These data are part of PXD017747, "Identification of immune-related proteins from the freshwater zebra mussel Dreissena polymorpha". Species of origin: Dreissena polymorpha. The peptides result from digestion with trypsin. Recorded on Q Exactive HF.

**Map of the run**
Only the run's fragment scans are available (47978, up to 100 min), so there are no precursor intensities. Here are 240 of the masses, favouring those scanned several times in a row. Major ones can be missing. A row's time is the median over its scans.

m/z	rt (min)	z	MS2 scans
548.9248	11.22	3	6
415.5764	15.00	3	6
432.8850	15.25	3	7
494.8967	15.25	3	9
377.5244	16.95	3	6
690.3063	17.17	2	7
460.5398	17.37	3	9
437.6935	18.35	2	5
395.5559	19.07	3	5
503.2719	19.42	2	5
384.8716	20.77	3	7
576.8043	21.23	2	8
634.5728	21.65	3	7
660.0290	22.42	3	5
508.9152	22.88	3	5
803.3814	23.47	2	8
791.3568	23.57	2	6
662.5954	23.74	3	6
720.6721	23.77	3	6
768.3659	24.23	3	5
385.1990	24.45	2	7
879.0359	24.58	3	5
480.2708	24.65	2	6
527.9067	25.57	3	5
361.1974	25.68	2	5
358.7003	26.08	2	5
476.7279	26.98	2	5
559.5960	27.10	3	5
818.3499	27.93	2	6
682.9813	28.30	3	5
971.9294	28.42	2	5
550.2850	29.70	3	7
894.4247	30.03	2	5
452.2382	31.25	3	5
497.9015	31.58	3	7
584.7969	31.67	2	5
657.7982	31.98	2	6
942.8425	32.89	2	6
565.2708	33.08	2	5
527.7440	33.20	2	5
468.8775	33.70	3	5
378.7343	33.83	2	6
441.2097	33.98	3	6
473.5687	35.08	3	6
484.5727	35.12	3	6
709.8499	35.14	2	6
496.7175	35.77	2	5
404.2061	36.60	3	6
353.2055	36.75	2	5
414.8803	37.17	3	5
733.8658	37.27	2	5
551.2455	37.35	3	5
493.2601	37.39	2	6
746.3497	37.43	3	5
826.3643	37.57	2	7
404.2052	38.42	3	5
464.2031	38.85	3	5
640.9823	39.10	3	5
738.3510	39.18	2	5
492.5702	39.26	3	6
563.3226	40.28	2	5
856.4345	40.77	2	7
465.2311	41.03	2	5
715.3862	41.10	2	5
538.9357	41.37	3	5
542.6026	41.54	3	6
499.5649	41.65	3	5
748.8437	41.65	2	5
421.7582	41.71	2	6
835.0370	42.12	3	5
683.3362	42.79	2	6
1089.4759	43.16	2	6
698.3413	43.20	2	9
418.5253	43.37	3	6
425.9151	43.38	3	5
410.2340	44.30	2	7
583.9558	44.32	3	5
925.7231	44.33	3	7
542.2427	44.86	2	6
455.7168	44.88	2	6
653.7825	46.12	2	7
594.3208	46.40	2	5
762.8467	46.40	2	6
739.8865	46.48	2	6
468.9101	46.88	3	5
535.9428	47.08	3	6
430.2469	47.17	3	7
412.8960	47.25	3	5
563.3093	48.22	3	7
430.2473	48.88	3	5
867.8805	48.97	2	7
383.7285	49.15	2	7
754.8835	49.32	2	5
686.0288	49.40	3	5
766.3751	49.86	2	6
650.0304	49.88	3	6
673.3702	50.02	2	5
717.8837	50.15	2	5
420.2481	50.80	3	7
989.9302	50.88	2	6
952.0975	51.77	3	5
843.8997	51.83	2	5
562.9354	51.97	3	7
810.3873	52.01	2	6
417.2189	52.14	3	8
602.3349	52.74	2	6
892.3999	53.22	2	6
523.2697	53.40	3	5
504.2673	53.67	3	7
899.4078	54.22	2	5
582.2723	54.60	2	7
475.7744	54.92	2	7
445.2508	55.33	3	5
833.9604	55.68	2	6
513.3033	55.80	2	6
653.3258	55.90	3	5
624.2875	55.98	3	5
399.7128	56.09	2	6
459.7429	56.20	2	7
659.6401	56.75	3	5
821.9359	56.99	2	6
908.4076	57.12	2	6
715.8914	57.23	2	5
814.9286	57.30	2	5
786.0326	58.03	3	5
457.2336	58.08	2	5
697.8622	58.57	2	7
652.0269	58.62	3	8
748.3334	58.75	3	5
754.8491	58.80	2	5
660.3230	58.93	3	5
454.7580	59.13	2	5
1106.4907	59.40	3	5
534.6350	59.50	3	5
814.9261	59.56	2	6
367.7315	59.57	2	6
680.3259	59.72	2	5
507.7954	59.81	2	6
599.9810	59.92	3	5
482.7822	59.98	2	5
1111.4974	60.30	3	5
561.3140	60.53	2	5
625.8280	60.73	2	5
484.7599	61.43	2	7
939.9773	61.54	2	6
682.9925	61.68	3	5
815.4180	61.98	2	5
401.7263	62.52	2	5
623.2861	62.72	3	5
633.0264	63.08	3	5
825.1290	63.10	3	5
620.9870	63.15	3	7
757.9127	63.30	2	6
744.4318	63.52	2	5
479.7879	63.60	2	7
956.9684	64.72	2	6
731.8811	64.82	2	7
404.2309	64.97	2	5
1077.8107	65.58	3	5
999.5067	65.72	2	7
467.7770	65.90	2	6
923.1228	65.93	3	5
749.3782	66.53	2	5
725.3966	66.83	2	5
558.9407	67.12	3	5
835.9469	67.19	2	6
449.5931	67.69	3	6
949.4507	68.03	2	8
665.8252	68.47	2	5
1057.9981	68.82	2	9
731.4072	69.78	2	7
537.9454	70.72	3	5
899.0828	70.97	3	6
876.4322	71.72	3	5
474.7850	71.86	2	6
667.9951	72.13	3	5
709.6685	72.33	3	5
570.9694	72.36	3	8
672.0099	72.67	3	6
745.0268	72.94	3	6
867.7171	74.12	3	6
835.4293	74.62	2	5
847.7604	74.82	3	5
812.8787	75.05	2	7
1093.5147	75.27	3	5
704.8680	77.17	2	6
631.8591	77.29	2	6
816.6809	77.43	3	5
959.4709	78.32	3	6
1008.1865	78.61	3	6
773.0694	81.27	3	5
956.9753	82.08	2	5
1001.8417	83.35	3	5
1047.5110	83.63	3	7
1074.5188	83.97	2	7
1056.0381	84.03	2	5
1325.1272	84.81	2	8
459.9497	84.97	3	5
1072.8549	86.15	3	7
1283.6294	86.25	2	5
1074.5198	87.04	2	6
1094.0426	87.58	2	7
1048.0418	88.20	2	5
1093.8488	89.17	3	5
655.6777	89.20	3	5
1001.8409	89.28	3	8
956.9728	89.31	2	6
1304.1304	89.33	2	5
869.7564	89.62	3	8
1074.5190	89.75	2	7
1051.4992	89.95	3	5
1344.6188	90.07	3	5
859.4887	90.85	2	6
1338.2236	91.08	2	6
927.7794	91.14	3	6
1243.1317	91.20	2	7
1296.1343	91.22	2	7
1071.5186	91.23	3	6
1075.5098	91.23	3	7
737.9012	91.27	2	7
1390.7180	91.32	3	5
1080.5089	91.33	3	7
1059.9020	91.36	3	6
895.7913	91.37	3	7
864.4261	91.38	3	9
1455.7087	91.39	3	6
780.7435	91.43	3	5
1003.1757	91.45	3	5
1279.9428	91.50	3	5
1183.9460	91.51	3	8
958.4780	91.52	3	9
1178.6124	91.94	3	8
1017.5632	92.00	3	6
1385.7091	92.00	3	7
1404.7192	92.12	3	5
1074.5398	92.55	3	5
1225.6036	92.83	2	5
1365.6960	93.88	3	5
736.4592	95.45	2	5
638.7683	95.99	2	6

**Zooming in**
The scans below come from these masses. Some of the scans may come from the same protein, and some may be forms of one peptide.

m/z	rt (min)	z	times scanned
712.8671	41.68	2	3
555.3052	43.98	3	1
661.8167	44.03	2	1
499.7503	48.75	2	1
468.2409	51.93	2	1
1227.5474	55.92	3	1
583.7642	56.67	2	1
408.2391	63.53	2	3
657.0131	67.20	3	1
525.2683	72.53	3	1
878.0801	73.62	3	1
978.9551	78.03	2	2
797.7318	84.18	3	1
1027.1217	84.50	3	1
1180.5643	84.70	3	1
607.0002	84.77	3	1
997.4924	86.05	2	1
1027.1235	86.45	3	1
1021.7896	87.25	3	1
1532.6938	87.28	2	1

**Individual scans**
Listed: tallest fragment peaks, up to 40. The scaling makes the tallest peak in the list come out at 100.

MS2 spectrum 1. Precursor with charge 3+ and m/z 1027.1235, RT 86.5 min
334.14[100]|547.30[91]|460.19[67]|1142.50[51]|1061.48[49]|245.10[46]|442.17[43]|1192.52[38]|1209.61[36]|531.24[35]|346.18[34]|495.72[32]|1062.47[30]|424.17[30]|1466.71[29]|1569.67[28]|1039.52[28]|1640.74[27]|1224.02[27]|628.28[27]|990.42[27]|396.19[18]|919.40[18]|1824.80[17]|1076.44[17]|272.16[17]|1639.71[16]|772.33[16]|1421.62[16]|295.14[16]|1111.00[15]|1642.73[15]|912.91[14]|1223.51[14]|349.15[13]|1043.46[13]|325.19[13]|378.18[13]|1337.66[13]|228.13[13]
Best match: M[+15.9949]PSQPASGFAAFGTAGFGHADFDYISVMPS
Confidence: high, 90%
From: galactosylceramidase (DPMN_165280, A0A9D4IUG5)
Annotation:
334.14[100] y3|547.30[91] none|460.19[67] b4|1142.50[51] b23^2|1061.48[49] b11|245.10[46] b2|442.17[43] b4-H2O|1192.52[38] none|1209.61[36] none|531.24[35] none|346.18[34] none|495.72[32] none|1062.47[30] none|424.17[30] none|1466.71[29] none|1569.67[28] none|1039.52[28] none|1640.74[27] none|1224.02[27] b24^2|628.28[27] b6|990.42[27] none|396.19[18] b4-CH4SO|919.40[18] b9|1824.80[17] none|1076.44[17] none|272.16[17] none|1639.71[16] none|772.33[16] b8|1421.62[16] none|295.14[16] none|1111.00[15] none|1642.73[15] y15|912.91[14] none|1223.51[14] none|349.15[13] none|1043.46[13] b11-H2O|325.19[13] none|378.18[13] none|1337.66[13] none|228.13[13] none

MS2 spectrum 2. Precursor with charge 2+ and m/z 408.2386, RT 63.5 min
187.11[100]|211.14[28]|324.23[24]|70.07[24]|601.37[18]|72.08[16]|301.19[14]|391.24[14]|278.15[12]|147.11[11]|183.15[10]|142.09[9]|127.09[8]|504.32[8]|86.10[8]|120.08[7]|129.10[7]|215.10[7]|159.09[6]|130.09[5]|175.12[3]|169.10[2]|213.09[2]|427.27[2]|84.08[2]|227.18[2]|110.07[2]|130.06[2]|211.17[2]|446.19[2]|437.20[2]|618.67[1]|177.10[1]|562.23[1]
Best match: DVPLLMK
Confidence: very high, 98%
From: Ras GTPase-activating-like protein IQGAP1 (DPMN_106592, A0A9D4K591)
Annotation:
187.11[100] a2|211.14[28] int. PL|324.23[24] int. PLL|70.07[24] immonium P|601.37[18] y5|72.08[16] immonium V|301.19[14] y5^2|391.24[14] y3|278.15[12] y2|147.11[11] y1|183.15[10] int. PL-CO|142.09[9] none|127.09[8] none|504.32[8] y4|86.10[8] immonium L/I|120.08[7] none|129.10[7] y1-H2O|215.10[7] b2|159.09[6] none|130.09[5] y1-NH3|175.12[3] none|169.10[2] none|213.09[2] none|427.27[2] none|84.08[2] immonium K-NH3|227.18[2] int. LL|110.07[2] none|130.06[2] none|211.17[2] none|446.19[2] none|437.20[2] none|618.67[1] none|177.10[1] none|562.23[1] none

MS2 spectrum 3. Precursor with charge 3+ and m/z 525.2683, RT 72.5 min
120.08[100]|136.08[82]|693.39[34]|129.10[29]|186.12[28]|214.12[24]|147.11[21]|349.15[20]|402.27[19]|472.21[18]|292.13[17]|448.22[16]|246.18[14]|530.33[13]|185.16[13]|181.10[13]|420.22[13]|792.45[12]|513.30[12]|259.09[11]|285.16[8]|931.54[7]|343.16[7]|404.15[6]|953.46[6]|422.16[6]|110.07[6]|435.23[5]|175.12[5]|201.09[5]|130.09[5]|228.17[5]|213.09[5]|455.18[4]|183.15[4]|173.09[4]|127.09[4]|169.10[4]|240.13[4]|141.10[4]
Best match: NVEEYFVYQGVVK
Confidence: very high, 99%
From: galactosylceramidase (DPMN_165280, A0A9D4IUG5)
Annotation:
120.08[100] immonium F|136.08[82] immonium Y|693.39[34] y6|129.10[29] y1-H2O|186.12[28] a2|214.12[24] b2|147.11[21] y1|349.15[20] int. YQG|402.27[19] y4|472.21[18] b4|292.13[17] int. YQ|448.22[16] int. VYQG|246.18[14] y2|530.33[13] y5|185.16[13] none|181.10[13] none|420.22[13] none|792.45[12] y7|513.30[12] y5-NH3|259.09[11] int. EE|285.16[8] int. QGV|931.54[7] none|343.16[7] b3|404.15[6] int. EEY-H2O|953.46[6] none|422.16[6] int. EEY|110.07[6] none|435.23[5] none|175.12[5] none|201.09[5] none|130.09[5] y1-NH3|228.17[5] y2-H2O|213.09[5] none|455.18[4] b4-NH3|183.15[4] none|173.09[4] none|127.09[4] none|169.10[4] none|240.13[4] none|141.10[4] none

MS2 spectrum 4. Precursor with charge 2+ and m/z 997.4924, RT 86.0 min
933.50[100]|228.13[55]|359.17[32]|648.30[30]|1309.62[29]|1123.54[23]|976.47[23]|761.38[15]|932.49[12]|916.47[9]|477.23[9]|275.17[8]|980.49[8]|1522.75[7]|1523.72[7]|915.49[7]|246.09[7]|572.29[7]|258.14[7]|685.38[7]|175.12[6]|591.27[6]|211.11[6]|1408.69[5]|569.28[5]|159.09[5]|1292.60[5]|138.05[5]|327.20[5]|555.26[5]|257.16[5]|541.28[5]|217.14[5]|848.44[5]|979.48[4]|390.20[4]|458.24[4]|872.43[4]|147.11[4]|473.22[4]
Best match: INMLNVWFSQIGNSDQK
Confidence: very high, 99%
From: galactosylceramidase (DPMN_165280, A0A9D4IUG5)
Annotation:
933.50[100] none|228.13[55] b2|359.17[32] b3|648.30[30] y6|1309.62[29] y11|1123.54[23] y10|976.47[23] y9|761.38[15] y7|932.49[12] none|916.47[9] none|477.23[9] y4|275.17[8] y2|980.49[8] none|1522.75[7] y13|1523.72[7] none|915.49[7] none|246.09[7] int. NM|572.29[7] none|258.14[7] y2-NH3|685.38[7] b6|175.12[6] none|591.27[6] y5|211.11[6] b2-NH3|1408.69[5] y12|569.28[5] b5-NH3|159.09[5] immonium W|1292.60[5] y11-NH3|138.05[5] none|327.20[5] int. LNV|555.26[5] none|257.16[5] y2-H2O|541.28[5] none|217.14[5] none|848.44[5] none|979.48[4] none|390.20[4] y3|458.24[4] int. MLNV|872.43[4] none|147.11[4] y1|473.22[4] int. NMLN

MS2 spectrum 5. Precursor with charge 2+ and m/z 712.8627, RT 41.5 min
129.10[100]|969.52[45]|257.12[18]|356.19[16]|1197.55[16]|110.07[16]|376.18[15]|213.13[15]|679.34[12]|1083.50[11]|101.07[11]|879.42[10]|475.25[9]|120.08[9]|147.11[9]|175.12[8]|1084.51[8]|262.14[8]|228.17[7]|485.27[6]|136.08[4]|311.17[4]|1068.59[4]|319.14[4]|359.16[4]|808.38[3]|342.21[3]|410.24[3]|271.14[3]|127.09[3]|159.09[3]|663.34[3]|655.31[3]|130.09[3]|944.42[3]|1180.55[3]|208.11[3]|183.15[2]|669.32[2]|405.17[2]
Best match: VKNGFAEGFVNDK
Confidence: very high, 99%
From: galactosylceramidase (DPMN_165280, A0A9D4IUG5)
Annotation:
129.10[100] y1-H2O|969.52[45] none|257.12[18] none|356.19[16] none|1197.55[16] y11|110.07[16] none|376.18[15] y3|213.13[15] none|679.34[12] y6|1083.50[11] y10|101.07[11] none|879.42[10] y8|475.25[9] y4|120.08[9] immonium F|147.11[9] y1|175.12[8] none|1084.51[8] none|262.14[8] y2|228.17[7] b2|485.27[6] none|136.08[4] none|311.17[4] none|1068.59[4] none|319.14[4] int. NGF|359.16[4] y3-NH3|808.38[3] y7|342.21[3] b3|410.24[3] none|271.14[3] none|127.09[3] none|159.09[3] none|663.34[3] none|655.31[3] none|130.09[3] y1-NH3|944.42[3] none|1180.55[3] none|208.11[3] none|183.15[2] none|669.32[2] none|405.17[2] none

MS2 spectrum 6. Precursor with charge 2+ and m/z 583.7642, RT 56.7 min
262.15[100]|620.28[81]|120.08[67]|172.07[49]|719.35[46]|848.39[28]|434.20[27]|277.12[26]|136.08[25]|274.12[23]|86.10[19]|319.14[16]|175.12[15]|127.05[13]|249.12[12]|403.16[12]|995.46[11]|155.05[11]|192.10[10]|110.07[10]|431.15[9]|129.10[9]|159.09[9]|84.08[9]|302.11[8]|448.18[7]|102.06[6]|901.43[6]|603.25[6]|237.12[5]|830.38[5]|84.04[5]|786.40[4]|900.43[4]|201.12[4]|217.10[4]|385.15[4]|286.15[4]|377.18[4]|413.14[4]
Best match: GNFEVWGDSR
Confidence: very high, 99%
From: galactosylceramidase (DPMN_165280, A0A9D4IUG5)
Annotation:
262.15[100] y2|620.28[81] y5|120.08[67] immonium F|172.07[49] b2|719.35[46] y6|848.39[28] y7|434.20[27] y4|277.12[26] int. FE|136.08[25] none|274.12[23] none|86.10[19] none|319.14[16] b3|175.12[15] y1|127.05[13] none|249.12[12] int. FE-CO|403.16[12] none|995.46[11] y8|155.05[11] b2-NH3|192.10[10] none|110.07[10] none|431.15[9] b4-NH3|129.10[9] none|159.09[9] immonium W|84.08[9] none|302.11[8] b3-NH3|448.18[7] b4|102.06[6] immonium E|901.43[6] none|603.25[6] y5-NH3|237.12[5] none|830.38[5] y7-H2O|84.04[5] immonium E-H2O|786.40[4] none|900.43[4] none|201.12[4] none|217.10[4] none|385.15[4] none|286.15[4] int. VW|377.18[4] y3|413.14[4] none

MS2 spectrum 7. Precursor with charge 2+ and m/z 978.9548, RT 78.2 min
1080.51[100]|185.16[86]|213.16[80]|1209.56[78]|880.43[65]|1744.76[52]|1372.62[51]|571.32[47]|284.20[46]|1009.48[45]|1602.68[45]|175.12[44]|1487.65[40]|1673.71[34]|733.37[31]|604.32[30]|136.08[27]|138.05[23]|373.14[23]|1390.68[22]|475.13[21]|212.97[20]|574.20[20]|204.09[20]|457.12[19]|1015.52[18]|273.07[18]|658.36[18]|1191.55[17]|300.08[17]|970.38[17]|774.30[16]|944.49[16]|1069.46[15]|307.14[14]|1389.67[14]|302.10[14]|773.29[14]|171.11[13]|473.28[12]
Best match: IVAADDYEAEFEMNLAR
Confidence: very high, 99%
From: galactosylceramidase (DPMN_165280, A0A9D4IUG5)
Annotation:
1080.51[100] y9|185.16[86] a2|213.16[80] b2|1209.56[78] y10|880.43[65] y7|1744.76[52] y15|1372.62[51] y11|571.32[47] none|284.20[46] b3|1009.48[45] y8|1602.68[45] y13|175.12[44] y1|1487.65[40] y12|1673.71[34] y14|733.37[31] y6|604.32[30] y5|136.08[27] immonium Y|138.05[23] none|373.14[23] int. AADD|1390.68[22] none|475.13[21] none|212.97[20] none|574.20[20] none|204.09[20] none|457.12[19] none|1015.52[18] none|273.07[18] none|658.36[18] none|1191.55[17] y10-H2O|300.08[17] none|970.38[17] none|774.30[16] none|944.49[16] none|1069.46[15] none|307.14[14] none|1389.67[14] none|302.10[14] int. ADD|773.29[14] none|171.11[13] int. VA|473.28[12] y4

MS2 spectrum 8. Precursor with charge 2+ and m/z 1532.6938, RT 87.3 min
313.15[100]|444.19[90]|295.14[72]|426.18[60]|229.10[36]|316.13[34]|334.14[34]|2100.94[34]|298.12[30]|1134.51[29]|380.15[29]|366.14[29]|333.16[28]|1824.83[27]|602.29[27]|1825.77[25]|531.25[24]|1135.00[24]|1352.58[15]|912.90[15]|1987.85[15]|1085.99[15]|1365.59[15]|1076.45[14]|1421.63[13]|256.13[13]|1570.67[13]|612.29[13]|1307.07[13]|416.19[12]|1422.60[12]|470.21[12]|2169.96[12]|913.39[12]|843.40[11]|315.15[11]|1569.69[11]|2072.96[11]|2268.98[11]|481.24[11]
Best match: MPSQPASGFAAFGTAGFGHADFDYISVMPS with an M+1 precursor
Confidence: low, 60%
From: galactosylceramidase (DPMN_165280, A0A9D4IUG5), if the peptide is right
Annotation:
313.15[100] int. PSQ|444.19[90] b4|295.14[72] int. PSQ-H2O|426.18[60] b4-H2O|229.10[36] b2|316.13[34] b3|334.14[34] y3|2100.94[34] none|298.12[30] b3-H2O|1134.51[29] b23^2|380.15[29] none|366.14[29] none|333.16[28] int. AGFG|1824.83[27] none|602.29[27] none|1825.77[25] none|531.25[24] int. PASGFA|1135.00[24] none|1352.58[15] none|912.90[15] none|1987.85[15] b21-H2O|1085.99[15] none|1365.59[15] none|1076.45[14] none|1421.63[13] none|256.13[13] int. PAS|1570.67[13] none|612.29[13] b6|1307.07[13] b26-H2O^2|416.19[12] a4|1422.60[12] none|470.21[12] none|2169.96[12] none|913.39[12] none|843.40[11] none|315.15[11] none|1569.69[11] none|2072.96[11] none|2268.98[11] none|481.24[11] none

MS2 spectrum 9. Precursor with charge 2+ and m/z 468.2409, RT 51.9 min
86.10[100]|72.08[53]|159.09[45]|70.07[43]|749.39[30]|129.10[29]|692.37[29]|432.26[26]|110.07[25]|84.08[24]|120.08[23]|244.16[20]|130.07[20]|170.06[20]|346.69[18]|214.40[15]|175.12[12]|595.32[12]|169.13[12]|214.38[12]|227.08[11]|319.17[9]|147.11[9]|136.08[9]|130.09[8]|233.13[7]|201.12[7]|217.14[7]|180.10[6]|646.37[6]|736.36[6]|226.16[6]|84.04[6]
Best match: WGPYLSGR
Confidence: very high, 99%
From: Mannosylglycerate hydrolase MGH1-like glycoside hydrolase domain-containing protein (DPMN_008827, A0A9D4MVV2)
Annotation:
86.10[100] immonium L/I|72.08[53] none|159.09[45] immonium W|70.07[43] immonium P|749.39[30] y7|129.10[29] none|692.37[29] y6|432.26[26] y4|110.07[25] none|84.08[24] none|120.08[23] none|244.16[20] none|130.07[20] none|170.06[20] none|346.69[18] y6^2|214.40[15] none|175.12[12] y1|595.32[12] y5|169.13[12] none|214.38[12] none|227.08[11] none|319.17[9] y3|147.11[9] none|136.08[9] immonium Y|130.09[8] none|233.13[7] none|201.12[7] int. LS|217.14[7] none|180.10[6] none|646.37[6] none|736.36[6] none|226.16[6] none|84.04[6] none

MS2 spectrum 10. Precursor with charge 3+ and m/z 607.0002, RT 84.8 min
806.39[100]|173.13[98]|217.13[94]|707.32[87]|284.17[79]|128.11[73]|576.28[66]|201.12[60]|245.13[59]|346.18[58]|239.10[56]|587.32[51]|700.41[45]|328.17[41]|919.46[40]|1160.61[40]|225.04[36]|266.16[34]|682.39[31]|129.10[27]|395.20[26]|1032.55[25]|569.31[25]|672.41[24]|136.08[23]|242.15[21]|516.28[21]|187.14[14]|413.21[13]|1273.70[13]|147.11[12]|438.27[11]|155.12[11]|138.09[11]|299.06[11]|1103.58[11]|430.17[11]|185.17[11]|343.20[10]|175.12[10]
Best match: VTPFTLGALIVMYEHK
Confidence: very high, 99%
From: Glucose-6-phosphate isomerase (DPMN_173383, A0A9D4E2K9)
Annotation:
806.39[100] y6|173.13[98] a2|217.13[94] int. PF-CO|707.32[87] y5|284.17[79] y2|128.11[73] none|576.28[66] y4|201.12[60] b2|245.13[59] int. PF|346.18[58] int. TPF|239.10[56] none|587.32[51] int. PFTLGA|700.41[45] none|328.17[41] int. TPF-H2O|919.46[40] y7|1160.61[40] y10|225.04[36] none|266.16[34] y2-H2O|682.39[31] none|129.10[27] y1-H2O|395.20[26] y3-H2O|1032.55[25] y8|569.31[25] none|672.41[24] none|136.08[23] immonium Y|242.15[21] int. LGA|516.28[21] int. PFTLG|187.14[14] none|413.21[13] y3|1273.70[13] y11|147.11[12] y1|438.27[11] none|155.12[11] none|138.09[11] none|299.06[11] none|1103.58[11] y9|430.17[11] int. YEH|185.17[11] none|343.20[10] int. TLGA|175.12[10] none

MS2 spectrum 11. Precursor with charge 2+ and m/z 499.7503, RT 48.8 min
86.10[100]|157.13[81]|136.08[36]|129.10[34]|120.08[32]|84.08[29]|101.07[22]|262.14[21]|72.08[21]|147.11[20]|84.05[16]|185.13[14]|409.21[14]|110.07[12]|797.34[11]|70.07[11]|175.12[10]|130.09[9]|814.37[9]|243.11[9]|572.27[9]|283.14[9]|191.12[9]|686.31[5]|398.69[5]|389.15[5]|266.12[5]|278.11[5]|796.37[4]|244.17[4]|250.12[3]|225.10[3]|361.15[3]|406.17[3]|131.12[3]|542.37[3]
Best match: ALQNYFDK
Confidence: very high, 99%
From: Glucose-6-phosphate isomerase (DPMN_173383, A0A9D4E2K9)
Annotation:
86.10[100] immonium L/I|157.13[81] a2|136.08[36] immonium Y|129.10[34] y1-H2O|120.08[32] immonium F|84.08[29] immonium K-NH3|101.07[22] immonium Q|262.14[21] y2|72.08[21] none|147.11[20] y1|84.05[16] immonium Q-NH3|185.13[14] b2|409.21[14] y3|110.07[12] none|797.34[11] y6-NH3|70.07[11] none|175.12[10] none|130.09[9] y1-NH3|814.37[9] y6|243.11[9] int. QN|572.27[9] y4|283.14[9] none|191.12[9] none|686.31[5] y5|398.69[5] y6-H2O^2|389.15[5] none|266.12[5] none|278.11[5] int. NY|796.37[4] y6-H2O|244.17[4] none|250.12[3] int. NY-CO|225.10[3] none|361.15[3] none|406.17[3] int. QNY|131.12[3] none|542.37[3] none

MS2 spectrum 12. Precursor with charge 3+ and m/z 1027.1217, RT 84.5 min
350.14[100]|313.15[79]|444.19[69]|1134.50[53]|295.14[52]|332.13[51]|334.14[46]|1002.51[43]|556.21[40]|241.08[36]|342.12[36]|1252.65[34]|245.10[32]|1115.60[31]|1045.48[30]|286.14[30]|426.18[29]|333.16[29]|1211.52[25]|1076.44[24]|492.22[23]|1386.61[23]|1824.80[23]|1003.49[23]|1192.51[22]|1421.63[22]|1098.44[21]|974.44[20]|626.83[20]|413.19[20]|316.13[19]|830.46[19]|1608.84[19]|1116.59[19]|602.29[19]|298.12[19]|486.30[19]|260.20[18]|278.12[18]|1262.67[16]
Best match: MPSQPASGFAAFGTAGFGHADFDYISVM[+15.9949]PS
Confidence: low, 60%
From: galactosylceramidase (DPMN_165280, A0A9D4IUG5), if the peptide is right
Annotation:
350.14[100] y3|313.15[79] int. PSQ|444.19[69] b4|1134.50[53] b23^2|295.14[52] int. PSQ-H2O|332.13[51] y3-H2O|334.14[46] int. SVM[+15.9949]|1002.51[43] none|556.21[40] none|241.08[36] none|342.12[36] none|1252.65[34] none|245.10[32] none|1115.60[31] none|1045.48[30] b11|286.14[30] y3-CH4SO|426.18[29] b4-H2O|333.16[29] none|1211.52[25] none|1076.44[24] none|492.22[23] none|1386.61[23] none|1824.80[23] none|1003.49[23] none|1192.51[22] none|1421.63[22] none|1098.44[21] none|974.44[20] b10|626.83[20] none|413.19[20] int. FGHA|316.13[19] b3|830.46[19] none|1608.84[19] none|1116.59[19] none|602.29[19] none|298.12[19] b3-H2O|486.30[19] none|260.20[18] none|278.12[18] none|1262.67[16] none
Likely also present: M[+15.9949]GHVDPMQEGLFIGSLVHIGDVQDDILK, charge 3, m/z 1027.18; its peaks: y2 = 260.20, b3 = 342.12, b5 = 556.21, y7 = 830.46, y9 = 1002.51, b11 = 1211.52, y11 = 1252.65

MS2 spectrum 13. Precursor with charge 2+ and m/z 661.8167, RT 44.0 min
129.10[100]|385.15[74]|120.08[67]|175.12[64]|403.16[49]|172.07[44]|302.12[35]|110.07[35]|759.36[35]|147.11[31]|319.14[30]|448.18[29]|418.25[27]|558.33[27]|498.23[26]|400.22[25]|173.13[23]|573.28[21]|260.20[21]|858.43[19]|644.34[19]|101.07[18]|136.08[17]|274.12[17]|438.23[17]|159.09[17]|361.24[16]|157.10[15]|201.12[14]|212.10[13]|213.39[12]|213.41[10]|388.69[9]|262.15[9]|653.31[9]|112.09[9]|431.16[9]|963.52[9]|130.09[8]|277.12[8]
Against scan 6, the neutral mass is about 156.11 Da heavier. Recurring here: that scan's b2, b3, b4 and y1. Shifted by that mass: that scan's y2 to 418.25 (y3 here).
Best match: GNFEVWGDSRR
Confidence: very high, 99%
From: galactosylceramidase (DPMN_165280, A0A9D4IUG5)
Annotation:
129.10[100] none|385.15[74] none|120.08[67] immonium F|175.12[64] y1|403.16[49] none|172.07[44] b2|302.12[35] b3-NH3|110.07[35] none|759.36[35] y6-NH3|147.11[31] none|319.14[30] b3|448.18[29] b4|418.25[27] y3|558.33[27] none|498.23[26] none|400.22[25] none|173.13[23] none|573.28[21] y5-NH3|260.20[21] none|858.43[19] y7-NH3|644.34[19] none|101.07[18] none|136.08[17] none|274.12[17] none|438.23[17] y7^2|159.09[17] immonium W|361.24[16] none|157.10[15] none|201.12[14] none|212.10[13] none|213.39[12] none|213.41[10] none|388.69[9] y6^2|262.15[9] none|653.31[9] prec-NH3^2|112.09[9] immonium R-NH3|431.16[9] b4-NH3|963.52[9] none|130.09[8] none|277.12[8] int. FE

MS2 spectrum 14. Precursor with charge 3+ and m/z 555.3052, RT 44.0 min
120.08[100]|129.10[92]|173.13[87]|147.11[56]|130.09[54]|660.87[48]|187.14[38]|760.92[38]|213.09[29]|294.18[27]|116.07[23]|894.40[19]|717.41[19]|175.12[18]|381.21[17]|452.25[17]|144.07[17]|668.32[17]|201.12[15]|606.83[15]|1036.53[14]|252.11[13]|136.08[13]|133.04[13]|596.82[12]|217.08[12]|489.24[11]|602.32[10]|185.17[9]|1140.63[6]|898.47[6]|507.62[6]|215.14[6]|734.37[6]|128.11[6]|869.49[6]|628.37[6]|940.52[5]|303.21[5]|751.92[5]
Best match: [+42.0106]-TSIKRPGLTSEASFK
Confidence: very high, 99%
From: Glucose-6-phosphate isomerase (DPMN_173383, A0A9D4E2K9)
Annotation:
120.08[100] immonium F|129.10[92] y1-H2O|173.13[87] int. SI-CO|147.11[56] y1|130.09[54] y1-NH3|660.87[48] y12^2|187.14[38] int. LT-CO|760.92[38] y14^2|213.09[29] b2-H2O|294.18[27] y2|116.07[23] a1|894.40[19] none|717.41[19] y13^2|175.12[18] none|381.21[17] y3|452.25[17] y4|144.07[17] b1|668.32[17] y6|201.12[15] int. SI|606.83[15] b11^2|1036.53[14] y10|252.11[13] none|136.08[13] none|133.04[13] none|596.82[12] y11^2|217.08[12] int. SE|489.24[11] none|602.32[10] none|185.17[9] none|1140.63[6] none|898.47[6] none|507.62[6] y14^3|215.14[6] int. LT|734.37[6] none|128.11[6] none|869.49[6] none|628.37[6] none|940.52[5] none|303.21[5] none|751.92[5] y14-H2O^2

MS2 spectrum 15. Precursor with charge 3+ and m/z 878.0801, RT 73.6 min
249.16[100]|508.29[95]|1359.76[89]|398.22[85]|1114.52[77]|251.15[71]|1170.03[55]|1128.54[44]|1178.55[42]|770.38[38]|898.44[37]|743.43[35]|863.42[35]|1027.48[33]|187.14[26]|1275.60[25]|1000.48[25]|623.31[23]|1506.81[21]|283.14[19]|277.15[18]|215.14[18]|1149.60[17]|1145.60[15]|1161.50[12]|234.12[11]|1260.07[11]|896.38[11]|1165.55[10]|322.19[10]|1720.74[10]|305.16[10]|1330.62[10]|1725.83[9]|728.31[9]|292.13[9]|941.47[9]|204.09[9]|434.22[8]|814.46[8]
Best match: LYQGC[+57.0215]ERPQGPAFTEQFDSVFR
Confidence: very high, 99%
From: Mannosylglycerate hydrolase MGH1-like glycoside hydrolase domain-containing protein (DPMN_008827, A0A9D4MVV2)
Annotation:
249.16[100] a2|508.29[95] y4|1359.76[89] none|398.22[85] none|1114.52[77] y19^2|251.15[71] none|1170.03[55] y20-NH3^2|1128.54[44] y9|1178.55[42] y20^2|770.38[38] y6|898.44[37] y7|743.43[35] none|863.42[35] y15^2|1027.48[33] y8|187.14[26] none|1275.60[25] y10|1000.48[25] none|623.31[23] y5|1506.81[21] none|283.14[19] int. PQG|277.15[18] b2|215.14[18] none|1149.60[17] none|1145.60[15] none|1161.50[12] none|234.12[11] none|1260.07[11] y21^2|896.38[11] none|1165.55[10] none|322.19[10] y2|1720.74[10] none|305.16[10] y2-NH3|1330.62[10] none|1725.83[9] y15|728.31[9] none|292.13[9] int. YQ|941.47[9] y16^2|204.09[9] none|434.22[8] none|814.46[8] none

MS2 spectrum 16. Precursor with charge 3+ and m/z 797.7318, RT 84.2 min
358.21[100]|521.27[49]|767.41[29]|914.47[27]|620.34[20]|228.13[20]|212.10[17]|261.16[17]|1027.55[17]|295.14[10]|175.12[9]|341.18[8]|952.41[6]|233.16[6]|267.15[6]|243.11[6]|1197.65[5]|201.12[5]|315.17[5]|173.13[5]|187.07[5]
Best match: INSGGC[+57.0215]YTVGGQGLLFFVYPNK
Confidence: very high, 99%
From: galactosylceramidase (DPMN_165280, A0A9D4IUG5)
Annotation:
358.21[100] y3|521.27[49] y4|767.41[29] y6|914.47[27] y7|620.34[20] y5|228.13[20] b2|212.10[17] int. PN|261.16[17] y2|1027.55[17] y8|295.14[10] int. FF|175.12[9] none|341.18[8] y3-NH3|952.41[6] b9|233.16[6] none|267.15[6] int. FF-CO|243.11[6] int. GGQ|1197.65[5] y10|201.12[5] int. TV|315.17[5] b3|173.13[5] int. TV-CO|187.07[5] none

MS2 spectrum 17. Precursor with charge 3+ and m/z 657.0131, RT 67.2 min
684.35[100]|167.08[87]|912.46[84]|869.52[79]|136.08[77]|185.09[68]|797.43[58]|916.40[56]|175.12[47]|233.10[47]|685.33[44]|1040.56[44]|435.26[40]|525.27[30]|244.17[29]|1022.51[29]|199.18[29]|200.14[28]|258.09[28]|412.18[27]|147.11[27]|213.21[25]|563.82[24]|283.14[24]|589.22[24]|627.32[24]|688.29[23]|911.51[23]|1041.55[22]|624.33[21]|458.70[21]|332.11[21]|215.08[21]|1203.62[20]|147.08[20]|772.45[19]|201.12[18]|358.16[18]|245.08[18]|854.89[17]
Best match: C[+57.0215]AGHYVLDLAPGQEIVVK
Confidence: high, 90%
From: Mannosylglycerate hydrolase MGH1-like glycoside hydrolase domain-containing protein (DPMN_008827, A0A9D4MVV2)
Annotation:
684.35[100] none|167.08[87] none|912.46[84] none|869.52[79] y8|136.08[77] immonium Y|185.09[68] none|797.43[58] none|916.40[56] b8|175.12[47] none|233.10[47] none|685.33[44] none|1040.56[44] none|435.26[40] y8^2|525.27[30] int. PGQEI|244.17[29] none|1022.51[29] none|199.18[29] none|200.14[28] none|258.09[28] none|412.18[27] int. PGQE|147.11[27] y1|213.21[25] none|563.82[24] none|283.14[24] int. PGQ|589.22[24] b5|627.32[24] none|688.29[23] b6|911.51[23] none|1041.55[22] none|624.33[21] int. PGQEIV|458.70[21] b8^2|332.11[21] none|215.08[21] none|1203.62[20] none|147.08[20] none|772.45[19] y7|201.12[18] none|358.16[18] none|245.08[18] none|854.89[17] none
Likely also present: EMSSSDEYKDLGGTFFR, charge 3, m/z 656.96; its peaks: y1 = 175.12, y6 = 684.35, y7 = 797.43, y8 = 912.46, y9 = 1040.56, y10 = 1203.62

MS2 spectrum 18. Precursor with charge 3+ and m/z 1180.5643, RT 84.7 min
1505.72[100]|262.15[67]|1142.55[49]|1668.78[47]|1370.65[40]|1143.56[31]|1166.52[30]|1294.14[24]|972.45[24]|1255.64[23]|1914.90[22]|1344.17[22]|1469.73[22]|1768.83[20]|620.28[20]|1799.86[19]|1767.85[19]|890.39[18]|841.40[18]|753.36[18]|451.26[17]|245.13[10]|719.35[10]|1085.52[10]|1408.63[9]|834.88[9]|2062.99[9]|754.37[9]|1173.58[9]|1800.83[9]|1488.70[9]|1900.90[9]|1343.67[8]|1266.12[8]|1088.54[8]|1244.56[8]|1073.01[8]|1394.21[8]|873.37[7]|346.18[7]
Relative to scan 6, this peptide measures about 2373.16 Da heavier. Recurring here: scan 6's y2, y5 and y6.
Best match: IN[+0.9840]SGGC[+57.0215]YTVGGQGLLFFVYPNKGNFEVWGDSR
Confidence: low, 50%
Could also be: INSGGC[+57.0215]YTVGGQGLLFFVYPNKGNFEVWGDSR with an M+1 precursor [very low, 35%]
From: galactosylceramidase (DPMN_165280, A0A9D4IUG5)
Annotation (best match):
1505.72[100] y13|262.15[67] y2|1142.55[49] none|1668.78[47] y14|1370.65[40] none|1143.56[31] none|1166.52[30] y10|1294.14[24] y23^2|972.45[24] none|1255.64[23] none|1914.90[22] y16|1344.17[22] y24^2 M+1|1469.73[22] none|1768.83[20] none|620.28[20] y5|1799.86[19] none|1767.85[19] y15|890.39[18] none|841.40[18] none|753.36[18] y13^2|451.26[17] none|245.13[10] y2-NH3|719.35[10] y6|1085.52[10] none|1408.63[9] none|834.88[9] y14^2|2062.99[9] none|754.37[9] none|1173.58[9] none|1800.83[9] none|1488.70[9] y13-NH3|1900.90[9] none|1343.67[8] y24^2|1266.12[8] none|1088.54[8] none|1244.56[8] none|1073.01[8] none|1394.21[8] y25^2|873.37[7] none|346.18[7] none

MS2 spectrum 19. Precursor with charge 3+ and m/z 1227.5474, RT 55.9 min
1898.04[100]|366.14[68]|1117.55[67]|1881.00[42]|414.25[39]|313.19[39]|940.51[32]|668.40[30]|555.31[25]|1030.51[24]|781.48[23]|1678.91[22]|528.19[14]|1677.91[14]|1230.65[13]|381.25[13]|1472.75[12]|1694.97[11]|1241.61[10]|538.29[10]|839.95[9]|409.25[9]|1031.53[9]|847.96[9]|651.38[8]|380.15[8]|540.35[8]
Best match: no confident match

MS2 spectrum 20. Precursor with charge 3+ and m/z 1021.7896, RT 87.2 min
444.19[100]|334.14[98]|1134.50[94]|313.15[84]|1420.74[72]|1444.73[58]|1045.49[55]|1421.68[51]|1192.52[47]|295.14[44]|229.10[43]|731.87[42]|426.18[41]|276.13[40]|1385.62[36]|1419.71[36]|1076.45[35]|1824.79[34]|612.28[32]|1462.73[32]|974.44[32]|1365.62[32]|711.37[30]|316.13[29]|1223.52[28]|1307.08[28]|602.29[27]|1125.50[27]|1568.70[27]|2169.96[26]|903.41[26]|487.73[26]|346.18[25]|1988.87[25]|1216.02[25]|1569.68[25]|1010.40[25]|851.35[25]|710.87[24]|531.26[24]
Against scan 1, this peptide measures about 16.00 Da lighter. Shared peaks include scan 1's y3. Moved by the same mass, divided by the ion's charge: scan 1's b2 to 229.10, b4 to 444.19, b6 to 612.28, b23^2 to 1134.50, b24^2 to 1216.02.
Best match: MPSQPASGFAAFGTAGFGHADFDYISVMPS
Confidence: high, 90%
From: galactosylceramidase (DPMN_165280, A0A9D4IUG5)
Annotation:
444.19[100] b4|334.14[98] y3|1134.50[94] b23^2|313.15[84] int. PSQ|1420.74[72] none|1444.73[58] none|1045.49[55] none|1421.68[51] none|1192.52[47] none|295.14[44] int. PSQ-H2O|229.10[43] b2|731.87[42] none|426.18[41] b4-H2O|276.13[40] int. GFA|1385.62[36] none|1419.71[36] none|1076.45[35] none|1824.79[34] none|612.28[32] b6|1462.73[32] none|974.44[32] b10|1365.62[32] b27^2|711.37[30] none|316.13[29] b3|1223.52[28] none|1307.08[28] b26-H2O^2|602.29[27] none|1125.50[27] b23-H2O^2|1568.70[27] none|2169.96[26] none|903.41[26] none|487.73[26] none|346.18[25] none|1988.87[25] b21-NH3|1216.02[25] b24^2|1569.68[25] none|1010.40[25] none|851.35[25] none|710.87[24] none|531.26[24] int. PASGFA

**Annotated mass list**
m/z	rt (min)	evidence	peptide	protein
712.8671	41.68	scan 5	VKNGFAEGFVNDK	galactosylceramidase (A0A9D4IUG5)
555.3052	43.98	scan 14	[+42.0106]-TSIKRPGLTSEASFK	Glucose-6-phosphate isomerase (A0A9D4E2K9)
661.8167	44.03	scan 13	GNFEVWGDSRR	galactosylceramidase (A0A9D4IUG5)
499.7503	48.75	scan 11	ALQNYFDK	Glucose-6-phosphate isomerase (A0A9D4E2K9)
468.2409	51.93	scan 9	WGPYLSGR	Mannosylglycerate hydrolase MGH1-like glycoside hydrolase domain-containing protein (A0A9D4MVV2)
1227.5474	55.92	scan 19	unknown	-
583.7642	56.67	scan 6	GNFEVWGDSR	galactosylceramidase (A0A9D4IUG5)
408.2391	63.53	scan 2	DVPLLMK	Ras GTPase-activating-like protein IQGAP1 (A0A9D4K591)
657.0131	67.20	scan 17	C[+57.0215]AGHYVLDLAPGQEIVVK	Mannosylglycerate hydrolase MGH1-like glycoside hydrolase domain-containing protein (A0A9D4MVV2)
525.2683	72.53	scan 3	NVEEYFVYQGVVK	galactosylceramidase (A0A9D4IUG5)
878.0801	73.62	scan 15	LYQGC[+57.0215]ERPQGPAFTEQFDSVFR	Mannosylglycerate hydrolase MGH1-like glycoside hydrolase domain-containing protein (A0A9D4MVV2)
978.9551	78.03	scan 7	IVAADDYEAEFEMNLAR	galactosylceramidase (A0A9D4IUG5)
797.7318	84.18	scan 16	INSGGC[+57.0215]YTVGGQGLLFFVYPNK	galactosylceramidase (A0A9D4IUG5)
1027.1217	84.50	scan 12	MPSQPASGFAAFGTAGFGHADFDYISVM[+15.9949]PS (uncertain)	galactosylceramidase (A0A9D4IUG5), if the peptide is right
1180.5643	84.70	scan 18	IN[+0.9840]SGGC[+57.0215]YTVGGQGLLFFVYPNKGNFEVWGDSR (uncertain)	galactosylceramidase (A0A9D4IUG5)
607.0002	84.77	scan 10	VTPFTLGALIVMYEHK	Glucose-6-phosphate isomerase (A0A9D4E2K9)
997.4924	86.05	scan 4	INMLNVWFSQIGNSDQK	galactosylceramidase (A0A9D4IUG5)
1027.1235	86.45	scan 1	M[+15.9949]PSQPASGFAAFGTAGFGHADFDYISVMPS	galactosylceramidase (A0A9D4IUG5)
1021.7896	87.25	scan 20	MPSQPASGFAAFGTAGFGHADFDYISVMPS	galactosylceramidase (A0A9D4IUG5)
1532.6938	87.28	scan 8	MPSQPASGFAAFGTAGFGHADFDYISVMPS with an M+1 precursor (uncertain)	galactosylceramidase (A0A9D4IUG5), if the peptide is right

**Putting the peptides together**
- Scans 1, 3, 4, 5, 6, 7, 13, 16, 18 and 20: 9 peptides of galactosylceramidase (DPMN_165280, A0A9D4IUG5). These scans cover residues 199-215, 406-435, 568-600, 624-636 and 643-672 of its 672 residues. Scans 8 and 12 may belong here too.
- Scans 9, 15 and 17: 3 peptides of Mannosylglycerate hydrolase MGH1-like glycoside hydrolase domain-containing protein (DPMN_008827, A0A9D4MVV2). These scans cover residues 22-29, 349-366 and 369-390 of its 929 residues.
- Scans 10, 11 and 14: 3 peptides of Glucose-6-phosphate isomerase (DPMN_173383, A0A9D4E2K9). These scans cover residues 2-24 and 487-502 of its 559 residues.